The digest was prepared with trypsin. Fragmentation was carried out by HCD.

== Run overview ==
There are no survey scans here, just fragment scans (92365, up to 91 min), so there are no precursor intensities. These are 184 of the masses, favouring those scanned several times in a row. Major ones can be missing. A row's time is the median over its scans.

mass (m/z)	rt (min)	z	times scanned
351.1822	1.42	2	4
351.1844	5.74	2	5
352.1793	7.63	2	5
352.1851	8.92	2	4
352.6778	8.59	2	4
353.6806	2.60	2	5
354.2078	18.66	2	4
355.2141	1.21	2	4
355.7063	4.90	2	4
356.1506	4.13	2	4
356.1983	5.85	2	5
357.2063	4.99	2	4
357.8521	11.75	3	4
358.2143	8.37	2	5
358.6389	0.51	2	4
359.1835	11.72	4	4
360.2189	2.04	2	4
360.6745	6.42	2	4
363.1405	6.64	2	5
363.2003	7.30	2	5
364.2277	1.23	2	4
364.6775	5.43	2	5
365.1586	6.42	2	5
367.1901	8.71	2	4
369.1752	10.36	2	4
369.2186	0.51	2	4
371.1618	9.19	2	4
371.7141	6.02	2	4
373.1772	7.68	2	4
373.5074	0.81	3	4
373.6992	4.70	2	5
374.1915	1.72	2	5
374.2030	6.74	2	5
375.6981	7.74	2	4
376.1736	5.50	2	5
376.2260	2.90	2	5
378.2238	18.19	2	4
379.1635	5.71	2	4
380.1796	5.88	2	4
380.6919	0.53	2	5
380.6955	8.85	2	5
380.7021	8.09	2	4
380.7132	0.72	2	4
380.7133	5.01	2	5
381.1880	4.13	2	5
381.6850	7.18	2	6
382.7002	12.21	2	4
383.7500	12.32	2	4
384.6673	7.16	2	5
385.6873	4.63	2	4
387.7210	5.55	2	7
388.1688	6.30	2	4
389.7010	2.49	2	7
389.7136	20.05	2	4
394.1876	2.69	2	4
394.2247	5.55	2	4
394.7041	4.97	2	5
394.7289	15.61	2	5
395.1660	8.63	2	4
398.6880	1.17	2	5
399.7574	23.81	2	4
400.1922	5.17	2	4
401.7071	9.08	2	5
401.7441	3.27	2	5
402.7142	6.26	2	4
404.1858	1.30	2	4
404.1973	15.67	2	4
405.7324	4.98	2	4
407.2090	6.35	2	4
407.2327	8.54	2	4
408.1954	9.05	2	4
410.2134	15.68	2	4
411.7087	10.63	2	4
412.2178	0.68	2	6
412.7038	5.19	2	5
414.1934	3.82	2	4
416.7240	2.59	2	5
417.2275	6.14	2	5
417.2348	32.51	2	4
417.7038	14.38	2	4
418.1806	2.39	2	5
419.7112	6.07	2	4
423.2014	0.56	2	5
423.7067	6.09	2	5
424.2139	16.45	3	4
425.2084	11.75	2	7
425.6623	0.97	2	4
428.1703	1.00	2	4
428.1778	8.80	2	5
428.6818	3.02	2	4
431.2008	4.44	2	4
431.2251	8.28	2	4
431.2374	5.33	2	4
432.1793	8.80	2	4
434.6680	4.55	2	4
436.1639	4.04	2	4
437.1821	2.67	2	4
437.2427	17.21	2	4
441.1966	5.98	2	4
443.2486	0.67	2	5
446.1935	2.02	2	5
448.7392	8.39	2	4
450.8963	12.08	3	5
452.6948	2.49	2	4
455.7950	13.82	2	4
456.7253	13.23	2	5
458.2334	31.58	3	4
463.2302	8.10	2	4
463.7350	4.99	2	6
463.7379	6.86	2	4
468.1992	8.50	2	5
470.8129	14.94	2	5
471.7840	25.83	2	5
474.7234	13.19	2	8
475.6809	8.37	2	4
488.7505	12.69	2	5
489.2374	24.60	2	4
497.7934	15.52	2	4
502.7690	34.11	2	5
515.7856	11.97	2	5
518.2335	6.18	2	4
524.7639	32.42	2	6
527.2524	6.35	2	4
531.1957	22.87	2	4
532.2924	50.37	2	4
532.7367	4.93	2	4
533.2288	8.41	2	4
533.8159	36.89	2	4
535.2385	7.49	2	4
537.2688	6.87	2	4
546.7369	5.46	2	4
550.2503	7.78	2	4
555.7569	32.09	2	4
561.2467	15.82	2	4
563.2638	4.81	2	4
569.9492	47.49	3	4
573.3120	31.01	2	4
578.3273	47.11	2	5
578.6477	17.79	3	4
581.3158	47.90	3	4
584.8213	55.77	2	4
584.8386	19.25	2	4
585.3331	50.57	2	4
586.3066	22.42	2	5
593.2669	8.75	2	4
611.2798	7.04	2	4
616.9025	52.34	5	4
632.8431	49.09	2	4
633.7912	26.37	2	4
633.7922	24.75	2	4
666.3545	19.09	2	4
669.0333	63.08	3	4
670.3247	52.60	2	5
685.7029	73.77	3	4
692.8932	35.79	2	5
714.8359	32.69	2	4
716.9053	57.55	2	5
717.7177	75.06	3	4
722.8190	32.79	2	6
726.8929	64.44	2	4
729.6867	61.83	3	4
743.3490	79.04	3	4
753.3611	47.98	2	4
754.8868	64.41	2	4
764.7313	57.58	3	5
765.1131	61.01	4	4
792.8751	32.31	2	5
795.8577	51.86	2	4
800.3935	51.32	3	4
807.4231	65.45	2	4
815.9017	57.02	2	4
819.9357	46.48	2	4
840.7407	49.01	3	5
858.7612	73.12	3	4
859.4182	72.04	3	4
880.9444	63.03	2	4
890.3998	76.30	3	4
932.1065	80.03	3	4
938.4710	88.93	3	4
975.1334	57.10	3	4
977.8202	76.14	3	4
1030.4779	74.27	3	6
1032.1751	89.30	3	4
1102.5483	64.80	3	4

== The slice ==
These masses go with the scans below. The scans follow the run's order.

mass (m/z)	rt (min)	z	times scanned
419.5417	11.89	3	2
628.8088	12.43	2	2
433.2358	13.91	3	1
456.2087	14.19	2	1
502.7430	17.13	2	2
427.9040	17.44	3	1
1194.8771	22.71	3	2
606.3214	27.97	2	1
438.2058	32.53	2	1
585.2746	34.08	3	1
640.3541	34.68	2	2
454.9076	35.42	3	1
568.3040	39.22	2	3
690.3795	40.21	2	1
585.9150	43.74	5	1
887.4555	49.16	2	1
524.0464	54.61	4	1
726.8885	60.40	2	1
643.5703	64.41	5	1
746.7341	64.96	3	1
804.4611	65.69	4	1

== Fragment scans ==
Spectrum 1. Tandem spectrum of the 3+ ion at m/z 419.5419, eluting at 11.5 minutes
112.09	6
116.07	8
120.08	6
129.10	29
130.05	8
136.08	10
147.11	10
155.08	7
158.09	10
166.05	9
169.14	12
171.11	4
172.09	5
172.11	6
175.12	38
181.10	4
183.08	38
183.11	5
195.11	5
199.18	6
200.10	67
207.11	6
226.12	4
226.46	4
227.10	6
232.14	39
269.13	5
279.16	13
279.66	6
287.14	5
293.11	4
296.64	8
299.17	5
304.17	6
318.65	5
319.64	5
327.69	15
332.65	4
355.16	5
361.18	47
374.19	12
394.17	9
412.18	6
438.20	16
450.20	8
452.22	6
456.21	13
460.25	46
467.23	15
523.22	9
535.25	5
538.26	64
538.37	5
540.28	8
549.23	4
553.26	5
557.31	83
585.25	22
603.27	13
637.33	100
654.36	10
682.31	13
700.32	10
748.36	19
Call: EDKTEPPVEGR [very strong, 99%]
Interpreted peaks:
y1 +R: 175.12
y2 +G: 232.14
y3 +E: 361.18
y3 2+: 181.10
y4 +V: 460.25
y5 +P: 557.31
y5 2+: 279.16
y6 +P: 654.36
y6 2+: 327.69
b5: 603.27
b6 +P: 700.32
y1-NH3: 158.09
y3-H2O 2+: 172.09
y5-NH3: 540.28
y6-NH3: 637.33
b3-H2O: 355.16
b4-H2O: 456.21
b5-H2O: 585.25
b6-H2O: 682.31
internal-PP: 195.11
internal-EP: 227.10
immonium R-NH3: 112.09

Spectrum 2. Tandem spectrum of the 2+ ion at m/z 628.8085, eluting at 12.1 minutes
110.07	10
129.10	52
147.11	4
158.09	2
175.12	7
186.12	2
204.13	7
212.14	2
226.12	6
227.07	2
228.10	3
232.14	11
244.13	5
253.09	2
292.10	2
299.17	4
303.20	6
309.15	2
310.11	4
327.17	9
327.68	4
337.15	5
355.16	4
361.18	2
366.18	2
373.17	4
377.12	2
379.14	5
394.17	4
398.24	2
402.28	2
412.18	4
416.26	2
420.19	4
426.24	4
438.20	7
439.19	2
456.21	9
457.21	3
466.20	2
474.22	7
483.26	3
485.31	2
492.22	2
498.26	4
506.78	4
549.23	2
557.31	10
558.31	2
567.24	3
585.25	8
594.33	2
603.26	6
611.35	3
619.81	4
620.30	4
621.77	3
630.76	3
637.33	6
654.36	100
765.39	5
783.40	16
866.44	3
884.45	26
The same neutral mass as scan 1, at another charge. Recurring here: that scan's b5, y1, y2, y3, y5, y6 and y6 2+.
Call: EDKTEPPVEGR [very strong, 99%]
Interpreted peaks:
y1 +R: 175.12
y2 +G: 232.14
y3 +E: 361.18
y5 +PV: 557.31
y6 +P: 654.36
y6 2+: 327.68
y7 +E: 783.40
y8 +T: 884.45
y9 2+ +K: 506.78
b3 +EDK: 373.17
b4 +T: 474.22
b5 +E: 603.26
y1-NH3: 158.09
y6-NH3: 637.33
y7-H2O: 765.39
y8-H2O: 866.44
y9-NH3 2+: 498.26
b2-H2O: 227.07
b3-H2O: 355.16
b4-H2O: 456.21
b5-H2O: 585.25
p-H2O 2+: 619.81
p-NH3 2+: 620.30
internal-DK: 244.13

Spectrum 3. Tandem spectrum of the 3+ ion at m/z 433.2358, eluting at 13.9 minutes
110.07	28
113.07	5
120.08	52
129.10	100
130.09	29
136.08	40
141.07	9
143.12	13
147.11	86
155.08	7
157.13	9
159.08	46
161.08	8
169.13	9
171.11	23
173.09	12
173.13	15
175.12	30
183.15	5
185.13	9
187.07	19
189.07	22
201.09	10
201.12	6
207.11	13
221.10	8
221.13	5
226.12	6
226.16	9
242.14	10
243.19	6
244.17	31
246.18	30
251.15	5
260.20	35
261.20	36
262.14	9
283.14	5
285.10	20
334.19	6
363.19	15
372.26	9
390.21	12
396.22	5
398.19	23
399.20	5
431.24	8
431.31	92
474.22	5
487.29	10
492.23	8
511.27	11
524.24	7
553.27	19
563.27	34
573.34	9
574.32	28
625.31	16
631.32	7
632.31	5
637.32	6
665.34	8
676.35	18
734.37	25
Call: M(ox)HLINVSDKPK [very strong, 99%]
Interpreted peaks:
y1 +K: 147.11
y2 +P: 244.17
y3 +K: 372.26
y4 +D: 487.29
y5 +S: 574.32
b2 +M(ox)H: 285.10
b3 +L: 398.19
b4 +I: 511.27
b5 +N: 625.31
y1-H2O: 129.10
y1-NH3: 130.09
y2-H2O: 226.16
b2-CH4SO: 221.10
b3-CH4SO: 334.19
immonium H: 110.07

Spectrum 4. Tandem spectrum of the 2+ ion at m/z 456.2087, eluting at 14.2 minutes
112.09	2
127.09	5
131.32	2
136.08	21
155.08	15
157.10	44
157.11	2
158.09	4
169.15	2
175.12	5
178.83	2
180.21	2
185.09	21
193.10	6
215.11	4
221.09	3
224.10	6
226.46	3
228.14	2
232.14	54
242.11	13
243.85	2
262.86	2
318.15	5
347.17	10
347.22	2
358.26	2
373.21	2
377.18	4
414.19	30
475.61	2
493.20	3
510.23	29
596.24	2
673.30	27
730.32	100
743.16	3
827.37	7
Call: unidentified

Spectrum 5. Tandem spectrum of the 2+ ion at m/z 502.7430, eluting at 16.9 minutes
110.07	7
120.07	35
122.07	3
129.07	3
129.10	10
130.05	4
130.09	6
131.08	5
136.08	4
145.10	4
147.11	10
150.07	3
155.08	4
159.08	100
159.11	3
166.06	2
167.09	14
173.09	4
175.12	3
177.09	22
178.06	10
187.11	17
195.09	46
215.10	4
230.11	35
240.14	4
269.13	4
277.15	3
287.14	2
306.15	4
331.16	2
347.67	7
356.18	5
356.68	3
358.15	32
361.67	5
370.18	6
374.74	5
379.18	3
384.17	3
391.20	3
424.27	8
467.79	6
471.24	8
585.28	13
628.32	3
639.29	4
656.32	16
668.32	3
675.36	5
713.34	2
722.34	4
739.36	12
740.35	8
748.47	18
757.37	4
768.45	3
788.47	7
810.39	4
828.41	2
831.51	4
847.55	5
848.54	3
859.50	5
Call: GHYLNATAGT [very strong, 99%]
Interpreted peaks:
y1 +T: 120.07
y2 +G: 177.09
y8: 810.39
b2 +GH: 195.09
b3 +Y: 358.15
b4 +L: 471.24
b5 +N: 585.28
b6 +A: 656.32
b7 +T: 757.37
b7 2+: 379.18
b8 +A: 828.41
y2-H2O: 159.08
y3-H2O: 230.11
y4-H2O: 331.16
b6-NH3: 639.29
b7-H2O: 739.36
b7-H2O 2+: 370.18
a2: 167.09
a6: 628.32
internal-AG: 129.07
internal-AT-CO: 145.10
internal-AT-H2O: 155.08
internal-AT: 173.09
internal-NAT-H2O: 269.13
internal-YL: 277.15
internal-NAT: 287.14
internal-YLN: 391.20
immonium H: 110.07
immonium Y: 136.08

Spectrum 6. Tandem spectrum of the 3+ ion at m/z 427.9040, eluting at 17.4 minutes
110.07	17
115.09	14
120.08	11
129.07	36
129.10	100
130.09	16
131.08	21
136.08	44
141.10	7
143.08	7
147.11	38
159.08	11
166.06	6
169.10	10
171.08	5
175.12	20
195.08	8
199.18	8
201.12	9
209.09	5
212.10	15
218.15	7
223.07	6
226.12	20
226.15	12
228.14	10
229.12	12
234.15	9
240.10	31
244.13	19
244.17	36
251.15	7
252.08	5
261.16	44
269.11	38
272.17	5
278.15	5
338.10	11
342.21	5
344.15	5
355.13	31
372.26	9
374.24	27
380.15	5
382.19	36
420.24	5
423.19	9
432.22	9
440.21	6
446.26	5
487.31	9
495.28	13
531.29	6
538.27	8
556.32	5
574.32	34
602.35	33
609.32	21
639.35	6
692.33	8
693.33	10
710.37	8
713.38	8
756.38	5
Compared with scan 3, this peptide measures about 16.00 Da lighter. Shared peaks include that scan's y1, y2, y3 and y5. Shifted by that mass: that scan's b2 to 269.11, b3 to 382.19, b4 to 495.28, b5 to 609.32.
Call: MHLINVSDKPK [very strong, 99%]
Interpreted peaks:
y1 +K: 147.11
y2 +P: 244.17
y3 +K: 372.26
y5 +SD: 574.32
b2 +MH: 269.11
b3 +L: 382.19
b4 +I: 495.28
b5 +N: 609.32
y1-H2O: 129.10
y1-NH3: 130.09
immonium H: 110.07

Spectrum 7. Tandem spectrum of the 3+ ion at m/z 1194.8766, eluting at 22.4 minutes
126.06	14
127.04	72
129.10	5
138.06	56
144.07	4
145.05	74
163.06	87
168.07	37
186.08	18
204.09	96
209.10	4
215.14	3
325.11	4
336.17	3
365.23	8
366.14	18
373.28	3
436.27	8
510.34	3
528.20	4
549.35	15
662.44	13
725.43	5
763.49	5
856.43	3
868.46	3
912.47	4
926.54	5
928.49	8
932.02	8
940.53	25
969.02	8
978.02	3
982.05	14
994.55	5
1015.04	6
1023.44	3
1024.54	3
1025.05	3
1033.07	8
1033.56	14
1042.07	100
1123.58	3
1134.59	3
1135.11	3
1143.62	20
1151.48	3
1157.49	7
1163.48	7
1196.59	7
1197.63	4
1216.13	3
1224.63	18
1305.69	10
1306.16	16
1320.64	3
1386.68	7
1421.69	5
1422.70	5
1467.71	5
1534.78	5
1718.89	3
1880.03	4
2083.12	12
Call: KVHAILTYN(HexNAc2Hex8)DTNHLIK [strong, 90%]
Interpreted peaks:
y3 +LIK: 373.28
y4 +H: 510.34
y6 +TN: 725.43
b3 +KVH: 365.23
b4 +A: 436.27
b5 +I: 549.35
b6 +L: 662.44
b7 +T: 763.49
b8 +Y: 926.54
y1-H2O: 129.10
HexNAc fragment oxonium: 138.06
HexNAc fragment oxonium: 144.07
HexNAc-2H2O oxonium: 168.07
HexNAc-H2O oxonium: 186.08
HexNAc oxonium: 204.09
HexHexNAc oxonium: 366.14
Hex2HexNAc oxonium: 528.20
Y0 2+: 940.53
Y1 2+: 1042.07
Y2 2+: 1143.62
Y3 2+: 1224.63
Y5 2+: 1386.68
Y0: 1880.03
Y1: 2083.12
internal-HA: 209.10
internal-LT: 215.14

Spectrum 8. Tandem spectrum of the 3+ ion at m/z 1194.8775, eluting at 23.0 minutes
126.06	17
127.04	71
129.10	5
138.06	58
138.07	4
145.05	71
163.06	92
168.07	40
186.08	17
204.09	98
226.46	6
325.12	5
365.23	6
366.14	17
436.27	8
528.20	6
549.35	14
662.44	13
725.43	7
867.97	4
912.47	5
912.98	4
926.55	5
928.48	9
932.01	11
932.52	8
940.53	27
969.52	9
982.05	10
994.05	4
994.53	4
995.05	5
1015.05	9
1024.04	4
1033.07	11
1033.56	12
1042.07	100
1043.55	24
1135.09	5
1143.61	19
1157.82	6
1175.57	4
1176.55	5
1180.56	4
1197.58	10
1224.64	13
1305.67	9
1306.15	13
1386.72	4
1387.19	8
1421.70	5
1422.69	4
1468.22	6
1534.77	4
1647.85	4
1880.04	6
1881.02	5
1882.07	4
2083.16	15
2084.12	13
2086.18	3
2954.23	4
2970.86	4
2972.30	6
Call: KVHAILTYN(HexNAc2Hex8)DTNHLIK [strong, 90%]
Interpreted peaks:
y6: 725.43
b3 +KVH: 365.23
b4 +A: 436.27
b5 +I: 549.35
b6 +L: 662.44
b8 +TY: 926.55
y1-H2O: 129.10
y15-NH3 2+: 867.97
HexNAc fragment oxonium: 138.06
HexNAc-2H2O oxonium: 168.07
HexNAc-H2O oxonium: 186.08
HexNAc oxonium: 204.09
HexHexNAc oxonium: 366.14
Hex2HexNAc oxonium: 528.20
Y0 2+: 940.53
Y1 2+: 1042.07
Y2 2+: 1143.61
Y3 2+: 1224.64
Y4 2+: 1305.67
Y0: 1880.04

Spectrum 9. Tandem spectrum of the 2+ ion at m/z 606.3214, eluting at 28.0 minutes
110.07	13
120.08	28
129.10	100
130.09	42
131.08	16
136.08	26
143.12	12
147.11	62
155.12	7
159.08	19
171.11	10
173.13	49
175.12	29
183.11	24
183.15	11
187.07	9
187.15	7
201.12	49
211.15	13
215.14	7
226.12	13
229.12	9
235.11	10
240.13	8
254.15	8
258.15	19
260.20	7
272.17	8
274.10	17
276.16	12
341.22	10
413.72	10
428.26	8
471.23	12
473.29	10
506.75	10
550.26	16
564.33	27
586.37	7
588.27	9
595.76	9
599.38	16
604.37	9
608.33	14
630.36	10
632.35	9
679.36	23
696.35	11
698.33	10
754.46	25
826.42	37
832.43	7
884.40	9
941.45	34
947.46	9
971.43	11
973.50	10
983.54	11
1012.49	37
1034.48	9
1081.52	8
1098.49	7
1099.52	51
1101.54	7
Call: VEDNPALAAGVR [moderate, 70%]
Interpreted peaks:
y1 +R: 175.12
y5: 473.29
y6 +L: 586.37
y8 +PA: 754.46
y10 +DN: 983.54
b2 +VE: 229.12
a2: 201.12
Another precursor seems to contribute: ISADFDNFRK, charge 2, m/z 606.80; its peaks: y1 147.11, y4 564.33, y5 679.36, y6 826.42, y7 941.45, y8 1012.49, y9 1099.52

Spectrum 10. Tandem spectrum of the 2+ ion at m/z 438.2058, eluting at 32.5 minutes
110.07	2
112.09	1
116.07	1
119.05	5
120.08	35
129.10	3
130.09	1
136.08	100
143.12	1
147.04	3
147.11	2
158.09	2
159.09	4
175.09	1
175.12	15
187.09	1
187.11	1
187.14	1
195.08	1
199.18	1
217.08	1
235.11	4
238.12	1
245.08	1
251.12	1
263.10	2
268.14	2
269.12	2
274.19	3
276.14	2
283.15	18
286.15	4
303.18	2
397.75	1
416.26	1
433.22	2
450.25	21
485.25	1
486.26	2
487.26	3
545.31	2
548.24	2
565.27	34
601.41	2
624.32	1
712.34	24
Call: YFDFAGR [very strong, 99%]
Interpreted peaks:
y1 +R: 175.12
y3 +AG: 303.18
y4 +F: 450.25
y5 +D: 565.27
y6 +F: 712.34
y1-NH3: 158.09
y3-NH3: 286.15
y4-NH3: 433.22
y5-NH3: 548.24
internal-FD-CO: 235.11
internal-FD: 263.10
internal-FAG: 276.14
immonium R-NH3: 112.09
immonium F: 120.08
immonium Y: 136.08

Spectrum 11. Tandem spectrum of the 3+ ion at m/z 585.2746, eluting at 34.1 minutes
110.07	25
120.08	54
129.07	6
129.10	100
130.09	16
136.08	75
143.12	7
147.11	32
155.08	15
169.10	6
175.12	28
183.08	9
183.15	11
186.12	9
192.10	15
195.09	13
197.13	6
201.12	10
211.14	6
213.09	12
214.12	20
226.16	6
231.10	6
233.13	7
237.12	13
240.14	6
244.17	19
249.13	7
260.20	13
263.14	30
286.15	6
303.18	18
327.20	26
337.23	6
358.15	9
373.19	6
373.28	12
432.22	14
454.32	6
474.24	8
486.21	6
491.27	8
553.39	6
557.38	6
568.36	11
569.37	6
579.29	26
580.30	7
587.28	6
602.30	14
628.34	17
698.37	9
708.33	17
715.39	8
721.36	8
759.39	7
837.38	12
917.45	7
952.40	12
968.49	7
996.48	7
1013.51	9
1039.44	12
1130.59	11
Call: KMDVQLSDEEFEQR [very strong, 99%]
Interpreted peaks:
y1 +R: 175.12
y2 +Q: 303.18
y3 +E: 432.22
y4 +F: 579.29
y5 +E: 708.33
y6 +E: 837.38
y7 +D: 952.40
y8 +S: 1039.44
b4: 474.24
b5 +Q: 602.30
b6 +L: 715.39
b8 +SD: 917.45
y2-NH3: 286.15
immonium F: 120.08

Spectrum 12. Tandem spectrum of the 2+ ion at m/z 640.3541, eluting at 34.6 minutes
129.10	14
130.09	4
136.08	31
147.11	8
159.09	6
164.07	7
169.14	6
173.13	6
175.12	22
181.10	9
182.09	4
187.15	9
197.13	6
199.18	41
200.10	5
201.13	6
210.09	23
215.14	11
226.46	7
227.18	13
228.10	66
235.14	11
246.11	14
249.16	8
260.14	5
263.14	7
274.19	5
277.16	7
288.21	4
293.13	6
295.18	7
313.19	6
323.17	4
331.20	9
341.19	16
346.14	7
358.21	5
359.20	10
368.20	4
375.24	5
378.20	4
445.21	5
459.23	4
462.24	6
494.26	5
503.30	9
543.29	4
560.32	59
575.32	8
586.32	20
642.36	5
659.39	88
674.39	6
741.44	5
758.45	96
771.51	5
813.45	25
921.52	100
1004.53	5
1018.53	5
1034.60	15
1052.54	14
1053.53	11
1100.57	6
Call: GSTLYVVGQTVR [very strong, 99%]
Interpreted peaks:
y1 +R: 175.12
y2 +V: 274.19
y3 +T: 375.24
y4 +Q: 503.30
y5 +G: 560.32
y6 +V: 659.39
y7 +V: 758.45
y8 +Y: 921.52
y9 +L: 1034.60
b3 +GST: 246.11
b4 +L: 359.20
y3-NH3: 358.21
y5-NH3: 543.29
y6-NH3: 642.36
b3-H2O: 228.10
b4-H2O: 341.19
a4: 331.20
internal-TV-CO: 173.13
internal-TL-CO: 187.15
internal-TL-H2O: 197.13
internal-TV: 201.13
internal-TL: 215.14
internal-YV-CO: 235.14
internal-LY-CO: 249.16
internal-YV: 263.14
internal-LY: 277.16
internal-TLY: 378.20
immonium Y: 136.08

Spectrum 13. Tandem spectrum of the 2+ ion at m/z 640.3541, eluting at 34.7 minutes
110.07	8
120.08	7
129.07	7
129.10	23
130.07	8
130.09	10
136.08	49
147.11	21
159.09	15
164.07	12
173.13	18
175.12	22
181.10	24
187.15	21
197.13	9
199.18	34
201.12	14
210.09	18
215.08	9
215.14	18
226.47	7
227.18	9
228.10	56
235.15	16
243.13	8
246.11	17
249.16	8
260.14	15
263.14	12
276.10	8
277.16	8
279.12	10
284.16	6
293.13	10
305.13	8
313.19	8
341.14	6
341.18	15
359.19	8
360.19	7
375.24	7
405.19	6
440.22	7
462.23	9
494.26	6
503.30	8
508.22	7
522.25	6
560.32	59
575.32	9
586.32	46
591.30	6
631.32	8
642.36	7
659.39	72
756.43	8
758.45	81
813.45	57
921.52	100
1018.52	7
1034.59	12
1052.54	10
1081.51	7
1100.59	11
The same precursor as scan 12 and at about the same time. Shared peaks include scan 12's b4, y1, y3, y4, y5, y6, y7 and y8.
Call: GSTLYVVGQTVR [very strong, 99%]
Interpreted peaks:
y1 +R: 175.12
y3 +TV: 375.24
y4 +Q: 503.30
y5 +G: 560.32
y6 +V: 659.39
y7 +V: 758.45
y8 +Y: 921.52
b3 +GST: 246.11
b4 +L: 359.19
b5 +Y: 522.25
y6-NH3: 642.36
b3-H2O: 228.10
b4-H2O: 341.18
internal-TV-CO: 173.13
internal-TL-CO: 187.15
internal-TL-H2O: 197.13
internal-TV: 201.12
internal-TL: 215.14
internal-YV-CO: 235.15
internal-LY-CO: 249.16
internal-YV: 263.14
internal-LY: 277.16
immonium Y: 136.08

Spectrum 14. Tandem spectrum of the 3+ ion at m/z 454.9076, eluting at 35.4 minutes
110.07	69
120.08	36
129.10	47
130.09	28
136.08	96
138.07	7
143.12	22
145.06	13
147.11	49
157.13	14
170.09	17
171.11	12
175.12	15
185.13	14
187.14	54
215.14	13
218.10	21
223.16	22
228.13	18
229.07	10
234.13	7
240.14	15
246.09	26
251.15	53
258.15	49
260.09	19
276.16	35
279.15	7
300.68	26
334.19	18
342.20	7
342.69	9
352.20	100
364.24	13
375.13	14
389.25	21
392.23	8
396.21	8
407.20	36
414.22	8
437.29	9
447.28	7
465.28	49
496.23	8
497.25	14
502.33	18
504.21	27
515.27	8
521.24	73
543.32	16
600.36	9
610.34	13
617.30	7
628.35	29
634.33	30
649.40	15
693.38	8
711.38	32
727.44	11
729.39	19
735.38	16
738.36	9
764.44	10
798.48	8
Call: TLHLYTLNMEK [very strong, 99%]
Interpreted peaks:
y1 +K: 147.11
y2 +E: 276.16
y3 +M: 407.20
y4 +N: 521.24
y5 +L: 634.33
y6 +T: 735.38
b2 +TL: 215.14
b3 +H: 352.20
b4 +L: 465.28
b5 +Y: 628.35
y1-H2O: 129.10
y1-NH3: 130.09
y2-H2O: 258.15
y4-NH3: 504.21
y5-NH3: 617.30
b3-H2O: 334.19
b4-H2O: 447.28
b5-H2O: 610.34
b6-H2O: 711.38
a2: 187.14
a4: 437.29
a5: 600.36
internal-NM-CO: 218.10
internal-LH-CO: 223.16
internal-LN: 228.13
internal-NM: 246.09
internal-LH: 251.15
internal-LHL: 364.24
internal-HLY: 414.22
immonium H: 110.07
immonium Y: 136.08

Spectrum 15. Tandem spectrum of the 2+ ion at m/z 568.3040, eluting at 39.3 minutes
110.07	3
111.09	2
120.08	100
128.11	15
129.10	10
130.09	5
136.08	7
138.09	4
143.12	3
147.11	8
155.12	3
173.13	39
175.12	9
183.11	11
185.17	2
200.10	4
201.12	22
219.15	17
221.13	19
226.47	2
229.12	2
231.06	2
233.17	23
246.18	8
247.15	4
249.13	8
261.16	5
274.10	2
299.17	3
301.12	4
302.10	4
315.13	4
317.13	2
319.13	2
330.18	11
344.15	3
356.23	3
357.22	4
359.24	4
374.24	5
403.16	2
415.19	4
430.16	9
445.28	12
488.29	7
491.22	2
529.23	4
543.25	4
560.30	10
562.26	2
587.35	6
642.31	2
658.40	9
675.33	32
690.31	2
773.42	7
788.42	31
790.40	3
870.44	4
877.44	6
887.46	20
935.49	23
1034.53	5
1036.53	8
Call: VTFLDDAQVK [very strong, 99%]
Interpreted peaks:
y1 +K: 147.11
y2 +V: 246.18
y3 +Q: 374.24
y4 +A: 445.28
y5 +D: 560.30
y6 +D: 675.33
y7 +L: 788.42
y8 +F: 935.49
y9 +T: 1036.53
b2 +VT: 201.12
y1-H2O: 129.10
y1-NH3: 130.09
y3-H2O: 356.23
y3-NH3: 357.22
b2-H2O: 183.11
b3-H2O: 330.18
a2: 173.13
internal-AQ: 200.10
internal-TF-CO: 221.13
internal-LD: 229.12
internal-DD: 231.06
internal-FL-CO: 233.17
internal-TF: 249.13
internal-FL: 261.16
internal-AQV: 299.17
internal-DDA: 302.10
internal-DAQ: 315.13
internal-LDD: 344.15
internal-LDDA: 415.19
internal-DDAQ: 430.16
internal-FLDD: 491.22
immonium F: 120.08
Another precursor seems to contribute: VFNDAVEALR, charge 2, m/z 567.30; its peaks: y1 175.12, b2 247.15, y3 359.24, y4 488.29, y5 587.35, y7 773.42, y8 887.46, y9 1034.53

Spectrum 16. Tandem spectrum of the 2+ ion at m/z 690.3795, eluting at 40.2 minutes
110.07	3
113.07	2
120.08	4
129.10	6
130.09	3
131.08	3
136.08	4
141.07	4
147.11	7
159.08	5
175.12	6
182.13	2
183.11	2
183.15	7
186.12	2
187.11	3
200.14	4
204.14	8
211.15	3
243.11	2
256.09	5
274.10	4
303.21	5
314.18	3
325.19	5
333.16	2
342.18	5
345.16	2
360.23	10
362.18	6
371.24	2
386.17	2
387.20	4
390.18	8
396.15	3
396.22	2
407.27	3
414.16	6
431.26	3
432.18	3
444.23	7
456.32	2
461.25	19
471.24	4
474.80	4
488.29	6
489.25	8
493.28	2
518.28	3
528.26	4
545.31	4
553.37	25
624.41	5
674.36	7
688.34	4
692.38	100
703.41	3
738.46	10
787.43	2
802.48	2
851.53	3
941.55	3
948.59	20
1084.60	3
Call: GTDGTPINAPPLVK [very strong, 99%]
Interpreted peaks:
y1 +K: 147.11
y4 +PLV: 456.32
y5 +P: 553.37
y6 +A: 624.41
y7 +N: 738.46
y8 +I: 851.53
y9 +P: 948.59
y9 2+: 474.80
b2 +GT: 159.08
b3 +D: 274.10
b5 +GT: 432.18
y1-H2O: 129.10
y1-NH3: 130.09
b2-H2O: 141.07
b3-H2O: 256.09
b5-H2O: 414.16
a2: 131.08
internal-PIN: 325.19
internal-PINA: 396.22
internal-PPLV: 407.27
internal-PINAP: 493.28

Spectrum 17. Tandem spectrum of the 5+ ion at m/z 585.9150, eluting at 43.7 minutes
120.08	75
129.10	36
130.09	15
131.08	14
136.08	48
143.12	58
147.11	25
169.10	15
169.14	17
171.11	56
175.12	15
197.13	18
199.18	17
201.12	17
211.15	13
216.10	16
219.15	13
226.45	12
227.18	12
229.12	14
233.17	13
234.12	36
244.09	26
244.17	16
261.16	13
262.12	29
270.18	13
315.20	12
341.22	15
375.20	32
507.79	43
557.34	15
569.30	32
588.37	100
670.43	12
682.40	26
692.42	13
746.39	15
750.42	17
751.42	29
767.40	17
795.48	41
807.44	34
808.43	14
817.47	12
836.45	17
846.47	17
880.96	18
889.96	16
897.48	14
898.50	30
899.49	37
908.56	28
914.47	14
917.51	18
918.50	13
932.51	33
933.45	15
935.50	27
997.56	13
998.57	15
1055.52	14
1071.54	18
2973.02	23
Call: VPASHVSAVDSSLRPSISSIQDFEIRK [weak, 60%]
Interpreted peaks:
y1 +K: 147.11
y5: 692.42
y6 +D: 807.44
y7 +Q: 935.50
b2 +VP: 197.13
b8 2+: 375.20
y1-H2O: 129.10
y1-NH3: 130.09
a2: 169.14
immonium F: 120.08

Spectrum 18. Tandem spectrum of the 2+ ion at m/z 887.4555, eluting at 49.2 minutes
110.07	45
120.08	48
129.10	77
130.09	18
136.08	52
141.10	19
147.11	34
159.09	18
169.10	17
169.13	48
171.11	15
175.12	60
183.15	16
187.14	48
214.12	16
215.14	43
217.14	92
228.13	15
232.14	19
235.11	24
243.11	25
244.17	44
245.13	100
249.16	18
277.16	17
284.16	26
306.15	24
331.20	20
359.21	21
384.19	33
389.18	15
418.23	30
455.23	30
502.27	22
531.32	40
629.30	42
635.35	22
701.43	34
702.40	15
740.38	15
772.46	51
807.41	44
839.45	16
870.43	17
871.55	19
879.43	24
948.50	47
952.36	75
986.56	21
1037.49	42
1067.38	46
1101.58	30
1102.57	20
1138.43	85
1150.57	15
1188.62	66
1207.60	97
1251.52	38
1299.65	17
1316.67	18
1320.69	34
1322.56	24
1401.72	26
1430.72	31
Call: IMVNQSDDVAGIISSPK [very strong, 99%]
Interpreted peaks:
y1 +K: 147.11
y2 +P: 244.17
y3 +S: 331.20
y4 +S: 418.23
y5 +I: 531.32
y7 +GI: 701.43
y8 +A: 772.46
y10 +DV: 986.56
y11 +D: 1101.58
y12 +S: 1188.62
y13 +Q: 1316.67
y14 +N: 1430.72
b2 +IM: 245.13
y1-H2O: 129.10
y1-NH3: 130.09
y13-NH3: 1299.65
a2: 217.14
internal-VAG: 228.13

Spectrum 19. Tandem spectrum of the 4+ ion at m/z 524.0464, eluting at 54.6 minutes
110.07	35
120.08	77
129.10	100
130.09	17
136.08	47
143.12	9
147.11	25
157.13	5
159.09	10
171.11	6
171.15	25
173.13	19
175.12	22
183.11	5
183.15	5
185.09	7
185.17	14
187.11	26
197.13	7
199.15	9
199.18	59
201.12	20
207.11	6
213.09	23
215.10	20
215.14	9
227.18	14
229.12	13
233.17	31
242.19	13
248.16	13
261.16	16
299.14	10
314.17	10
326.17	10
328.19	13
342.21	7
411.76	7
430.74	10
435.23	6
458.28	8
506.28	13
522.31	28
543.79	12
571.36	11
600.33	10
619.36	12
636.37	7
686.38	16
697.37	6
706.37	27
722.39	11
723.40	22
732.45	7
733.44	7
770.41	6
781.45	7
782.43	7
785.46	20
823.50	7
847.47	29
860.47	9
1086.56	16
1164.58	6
Call: LLDVLKPDLPEHSFLQTK [very strong, 99%]
Interpreted peaks:
y1 +K: 147.11
y2 +T: 248.16
y5 +FLQ: 636.37
y6 +S: 723.40
y7 +H: 860.47
y7 2+: 430.74
y9 +PE: 1086.56
y9 2+: 543.79
y10 2+ +L: 600.33
y12 2+ +PD: 706.37
y13 2+ +K: 770.41
b2 +LL: 227.18
b3 +D: 342.21
y1-H2O: 129.10
y1-NH3: 130.09
y12-H2O 2+: 697.37
a2: 199.18
internal-PDL: 326.17
internal-LDV: 328.19
immonium H: 110.07
immonium F: 120.08

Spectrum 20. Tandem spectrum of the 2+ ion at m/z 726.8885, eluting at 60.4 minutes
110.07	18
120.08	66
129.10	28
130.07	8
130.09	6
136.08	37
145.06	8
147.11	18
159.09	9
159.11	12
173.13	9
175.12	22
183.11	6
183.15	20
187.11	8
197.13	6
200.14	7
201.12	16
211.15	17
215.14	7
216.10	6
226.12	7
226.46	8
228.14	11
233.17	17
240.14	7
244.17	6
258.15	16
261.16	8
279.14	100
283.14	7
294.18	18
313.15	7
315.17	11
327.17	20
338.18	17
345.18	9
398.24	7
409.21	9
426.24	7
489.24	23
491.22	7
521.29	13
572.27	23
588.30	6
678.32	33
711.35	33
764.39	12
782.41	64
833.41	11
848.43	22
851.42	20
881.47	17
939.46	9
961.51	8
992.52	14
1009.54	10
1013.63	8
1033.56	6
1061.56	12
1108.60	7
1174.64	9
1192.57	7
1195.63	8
Call: SGLSVQVPIYDFK [very strong, 99%]
Interpreted peaks:
y1 +K: 147.11
y2 +F: 294.18
y3 +D: 409.21
y4 +Y: 572.27
y6 +PI: 782.41
y7 +V: 881.47
y8 +Q: 1009.54
y9 +V: 1108.60
y10 +S: 1195.63
b2 +SG: 145.06
b3 +L: 258.15
b4 +S: 345.18
y1-H2O: 129.10
y1-NH3: 130.09
y6-H2O: 764.39
y8-NH3: 992.52
b3-H2O: 240.14
b4-H2O: 327.17
b5-H2O: 426.24
internal-SVQ: 315.17
internal-PIYD: 489.24
immonium F: 120.08
immonium Y: 136.08

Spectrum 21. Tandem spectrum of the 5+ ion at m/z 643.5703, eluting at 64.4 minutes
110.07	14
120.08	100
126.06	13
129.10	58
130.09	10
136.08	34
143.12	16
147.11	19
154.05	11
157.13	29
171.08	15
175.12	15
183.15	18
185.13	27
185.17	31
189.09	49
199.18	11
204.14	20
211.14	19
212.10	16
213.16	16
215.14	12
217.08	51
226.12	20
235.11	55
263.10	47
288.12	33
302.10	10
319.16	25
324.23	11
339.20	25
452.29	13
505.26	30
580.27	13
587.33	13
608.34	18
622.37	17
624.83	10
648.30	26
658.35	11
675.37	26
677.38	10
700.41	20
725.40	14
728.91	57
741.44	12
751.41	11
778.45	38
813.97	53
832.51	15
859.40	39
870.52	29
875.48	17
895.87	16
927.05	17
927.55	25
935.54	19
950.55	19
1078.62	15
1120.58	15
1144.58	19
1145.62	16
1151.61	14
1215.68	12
Call: SEALEPTRPAVPILLAVGAIHQHLIQNGLR [very strong, 99%]
Interpreted peaks:
y1 +R: 175.12
y5: 587.33
y6 +I: 700.41
y8 +HL: 950.55
y9 +Q: 1078.62
y10 +H: 1215.68
y10 2+: 608.34
y13 2+ +GAI: 728.91
y14 2+ +V: 778.45
y15 2+ +A: 813.97
y16 2+ +L: 870.52
y17 2+ +L: 927.05
b2 +SE: 217.08
b3 +A: 288.12
b11: 1151.61
b12 2+ +P: 624.83
a2: 189.09
internal-PIL: 324.23
internal-PTRPAV: 622.37
immonium H: 110.07
y17 2+ iso1: 927.55

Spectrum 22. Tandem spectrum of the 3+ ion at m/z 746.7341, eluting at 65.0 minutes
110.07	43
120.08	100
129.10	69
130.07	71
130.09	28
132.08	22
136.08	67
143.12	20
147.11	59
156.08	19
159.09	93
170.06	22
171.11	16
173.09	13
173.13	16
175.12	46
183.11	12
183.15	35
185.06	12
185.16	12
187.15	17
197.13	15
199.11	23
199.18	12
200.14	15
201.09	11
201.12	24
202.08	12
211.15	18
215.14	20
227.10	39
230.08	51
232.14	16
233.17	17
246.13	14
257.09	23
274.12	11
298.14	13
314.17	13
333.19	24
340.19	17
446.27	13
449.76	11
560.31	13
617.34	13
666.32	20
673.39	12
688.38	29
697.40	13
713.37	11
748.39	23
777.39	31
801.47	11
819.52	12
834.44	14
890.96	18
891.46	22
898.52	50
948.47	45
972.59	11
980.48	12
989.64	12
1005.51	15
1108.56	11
Call: LFDHQLGLDSLTPIASIQNR [strong, 90%]
Interpreted peaks:
y1 +R: 175.12
y5: 617.34
y6 +A: 688.38
y7 +I: 801.47
y8 +P: 898.52
y8 2+: 449.76
b10-H2O: 1108.56
a2: 233.17
immonium H: 110.07
immonium F: 120.08

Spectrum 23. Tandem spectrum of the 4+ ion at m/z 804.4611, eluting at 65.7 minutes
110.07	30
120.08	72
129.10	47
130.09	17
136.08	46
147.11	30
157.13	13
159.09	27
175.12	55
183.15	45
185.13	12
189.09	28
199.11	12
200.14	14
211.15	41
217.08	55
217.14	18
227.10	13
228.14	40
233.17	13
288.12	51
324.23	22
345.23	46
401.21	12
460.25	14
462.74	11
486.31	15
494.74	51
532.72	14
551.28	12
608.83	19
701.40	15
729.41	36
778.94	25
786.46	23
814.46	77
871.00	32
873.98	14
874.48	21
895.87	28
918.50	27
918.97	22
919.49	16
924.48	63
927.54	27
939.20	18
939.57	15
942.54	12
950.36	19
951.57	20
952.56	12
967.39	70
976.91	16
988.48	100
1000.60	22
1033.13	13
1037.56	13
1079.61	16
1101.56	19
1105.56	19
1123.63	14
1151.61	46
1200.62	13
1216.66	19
Against scan 21, this peptide measures about 1.00 Da heavier. Recurring here: scan 21's b2, b3, b11 and y1. Shifted by that mass, divided by the ion's charge: scan 21's y6 to 701.40, y10 to 1216.66, y10 2+ to 608.83, y13 2+ to 729.41, y14 2+ to 778.94.
Call: SEALEPTRPAVPILLAVGAIHQHLIQN(deam)GLR [strong, 90%]
Interpreted peaks:
y1 +R: 175.12
y3 +GL: 345.23
y4 +N(deam): 460.25
y6 +IQ: 701.40
y10: 1216.66
y10 2+: 608.83
y13 2+ +GAI: 729.41
y14 2+ +V: 778.94
y15 2+ +A: 814.46
y16 2+ +L: 871.00
y17 2+ +L: 927.54
y25 3+: 895.87
b2 +SE: 217.08
b3 +A: 288.12
b4 +L: 401.21
b11: 1151.61
b22-H2O 2+: 1123.63
a2: 189.09
internal-AVG: 228.14
internal-PIL: 324.23
immonium H: 110.07

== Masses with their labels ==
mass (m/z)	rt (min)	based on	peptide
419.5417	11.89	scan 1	EDKTEPPVEGR
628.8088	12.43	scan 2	EDKTEPPVEGR
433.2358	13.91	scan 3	M(ox)HLINVSDKPK
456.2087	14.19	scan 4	unknown
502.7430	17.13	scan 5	GHYLNATAGT
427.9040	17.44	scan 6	MHLINVSDKPK
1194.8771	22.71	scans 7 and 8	KVHAILTYN(HexNAc2Hex8)DTNHLIK
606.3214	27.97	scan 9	VEDNPALAAGVR (uncertain)
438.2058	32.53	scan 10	YFDFAGR
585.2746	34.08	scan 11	KMDVQLSDEEFEQR
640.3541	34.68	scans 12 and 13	GSTLYVVGQTVR
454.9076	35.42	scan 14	TLHLYTLNMEK
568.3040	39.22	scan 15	VTFLDDAQVK
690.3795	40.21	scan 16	GTDGTPINAPPLVK
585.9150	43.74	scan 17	VPASHVSAVDSSLRPSISSIQDFEIRK (uncertain)
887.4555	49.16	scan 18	IMVNQSDDVAGIISSPK
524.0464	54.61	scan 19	LLDVLKPDLPEHSFLQTK
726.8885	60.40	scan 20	SGLSVQVPIYDFK
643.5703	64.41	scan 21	SEALEPTRPAVPILLAVGAIHQHLIQNGLR
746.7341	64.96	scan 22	LFDHQLGLDSLTPIASIQNR
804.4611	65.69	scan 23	SEALEPTRPAVPILLAVGAIHQHLIQN(deam)GLR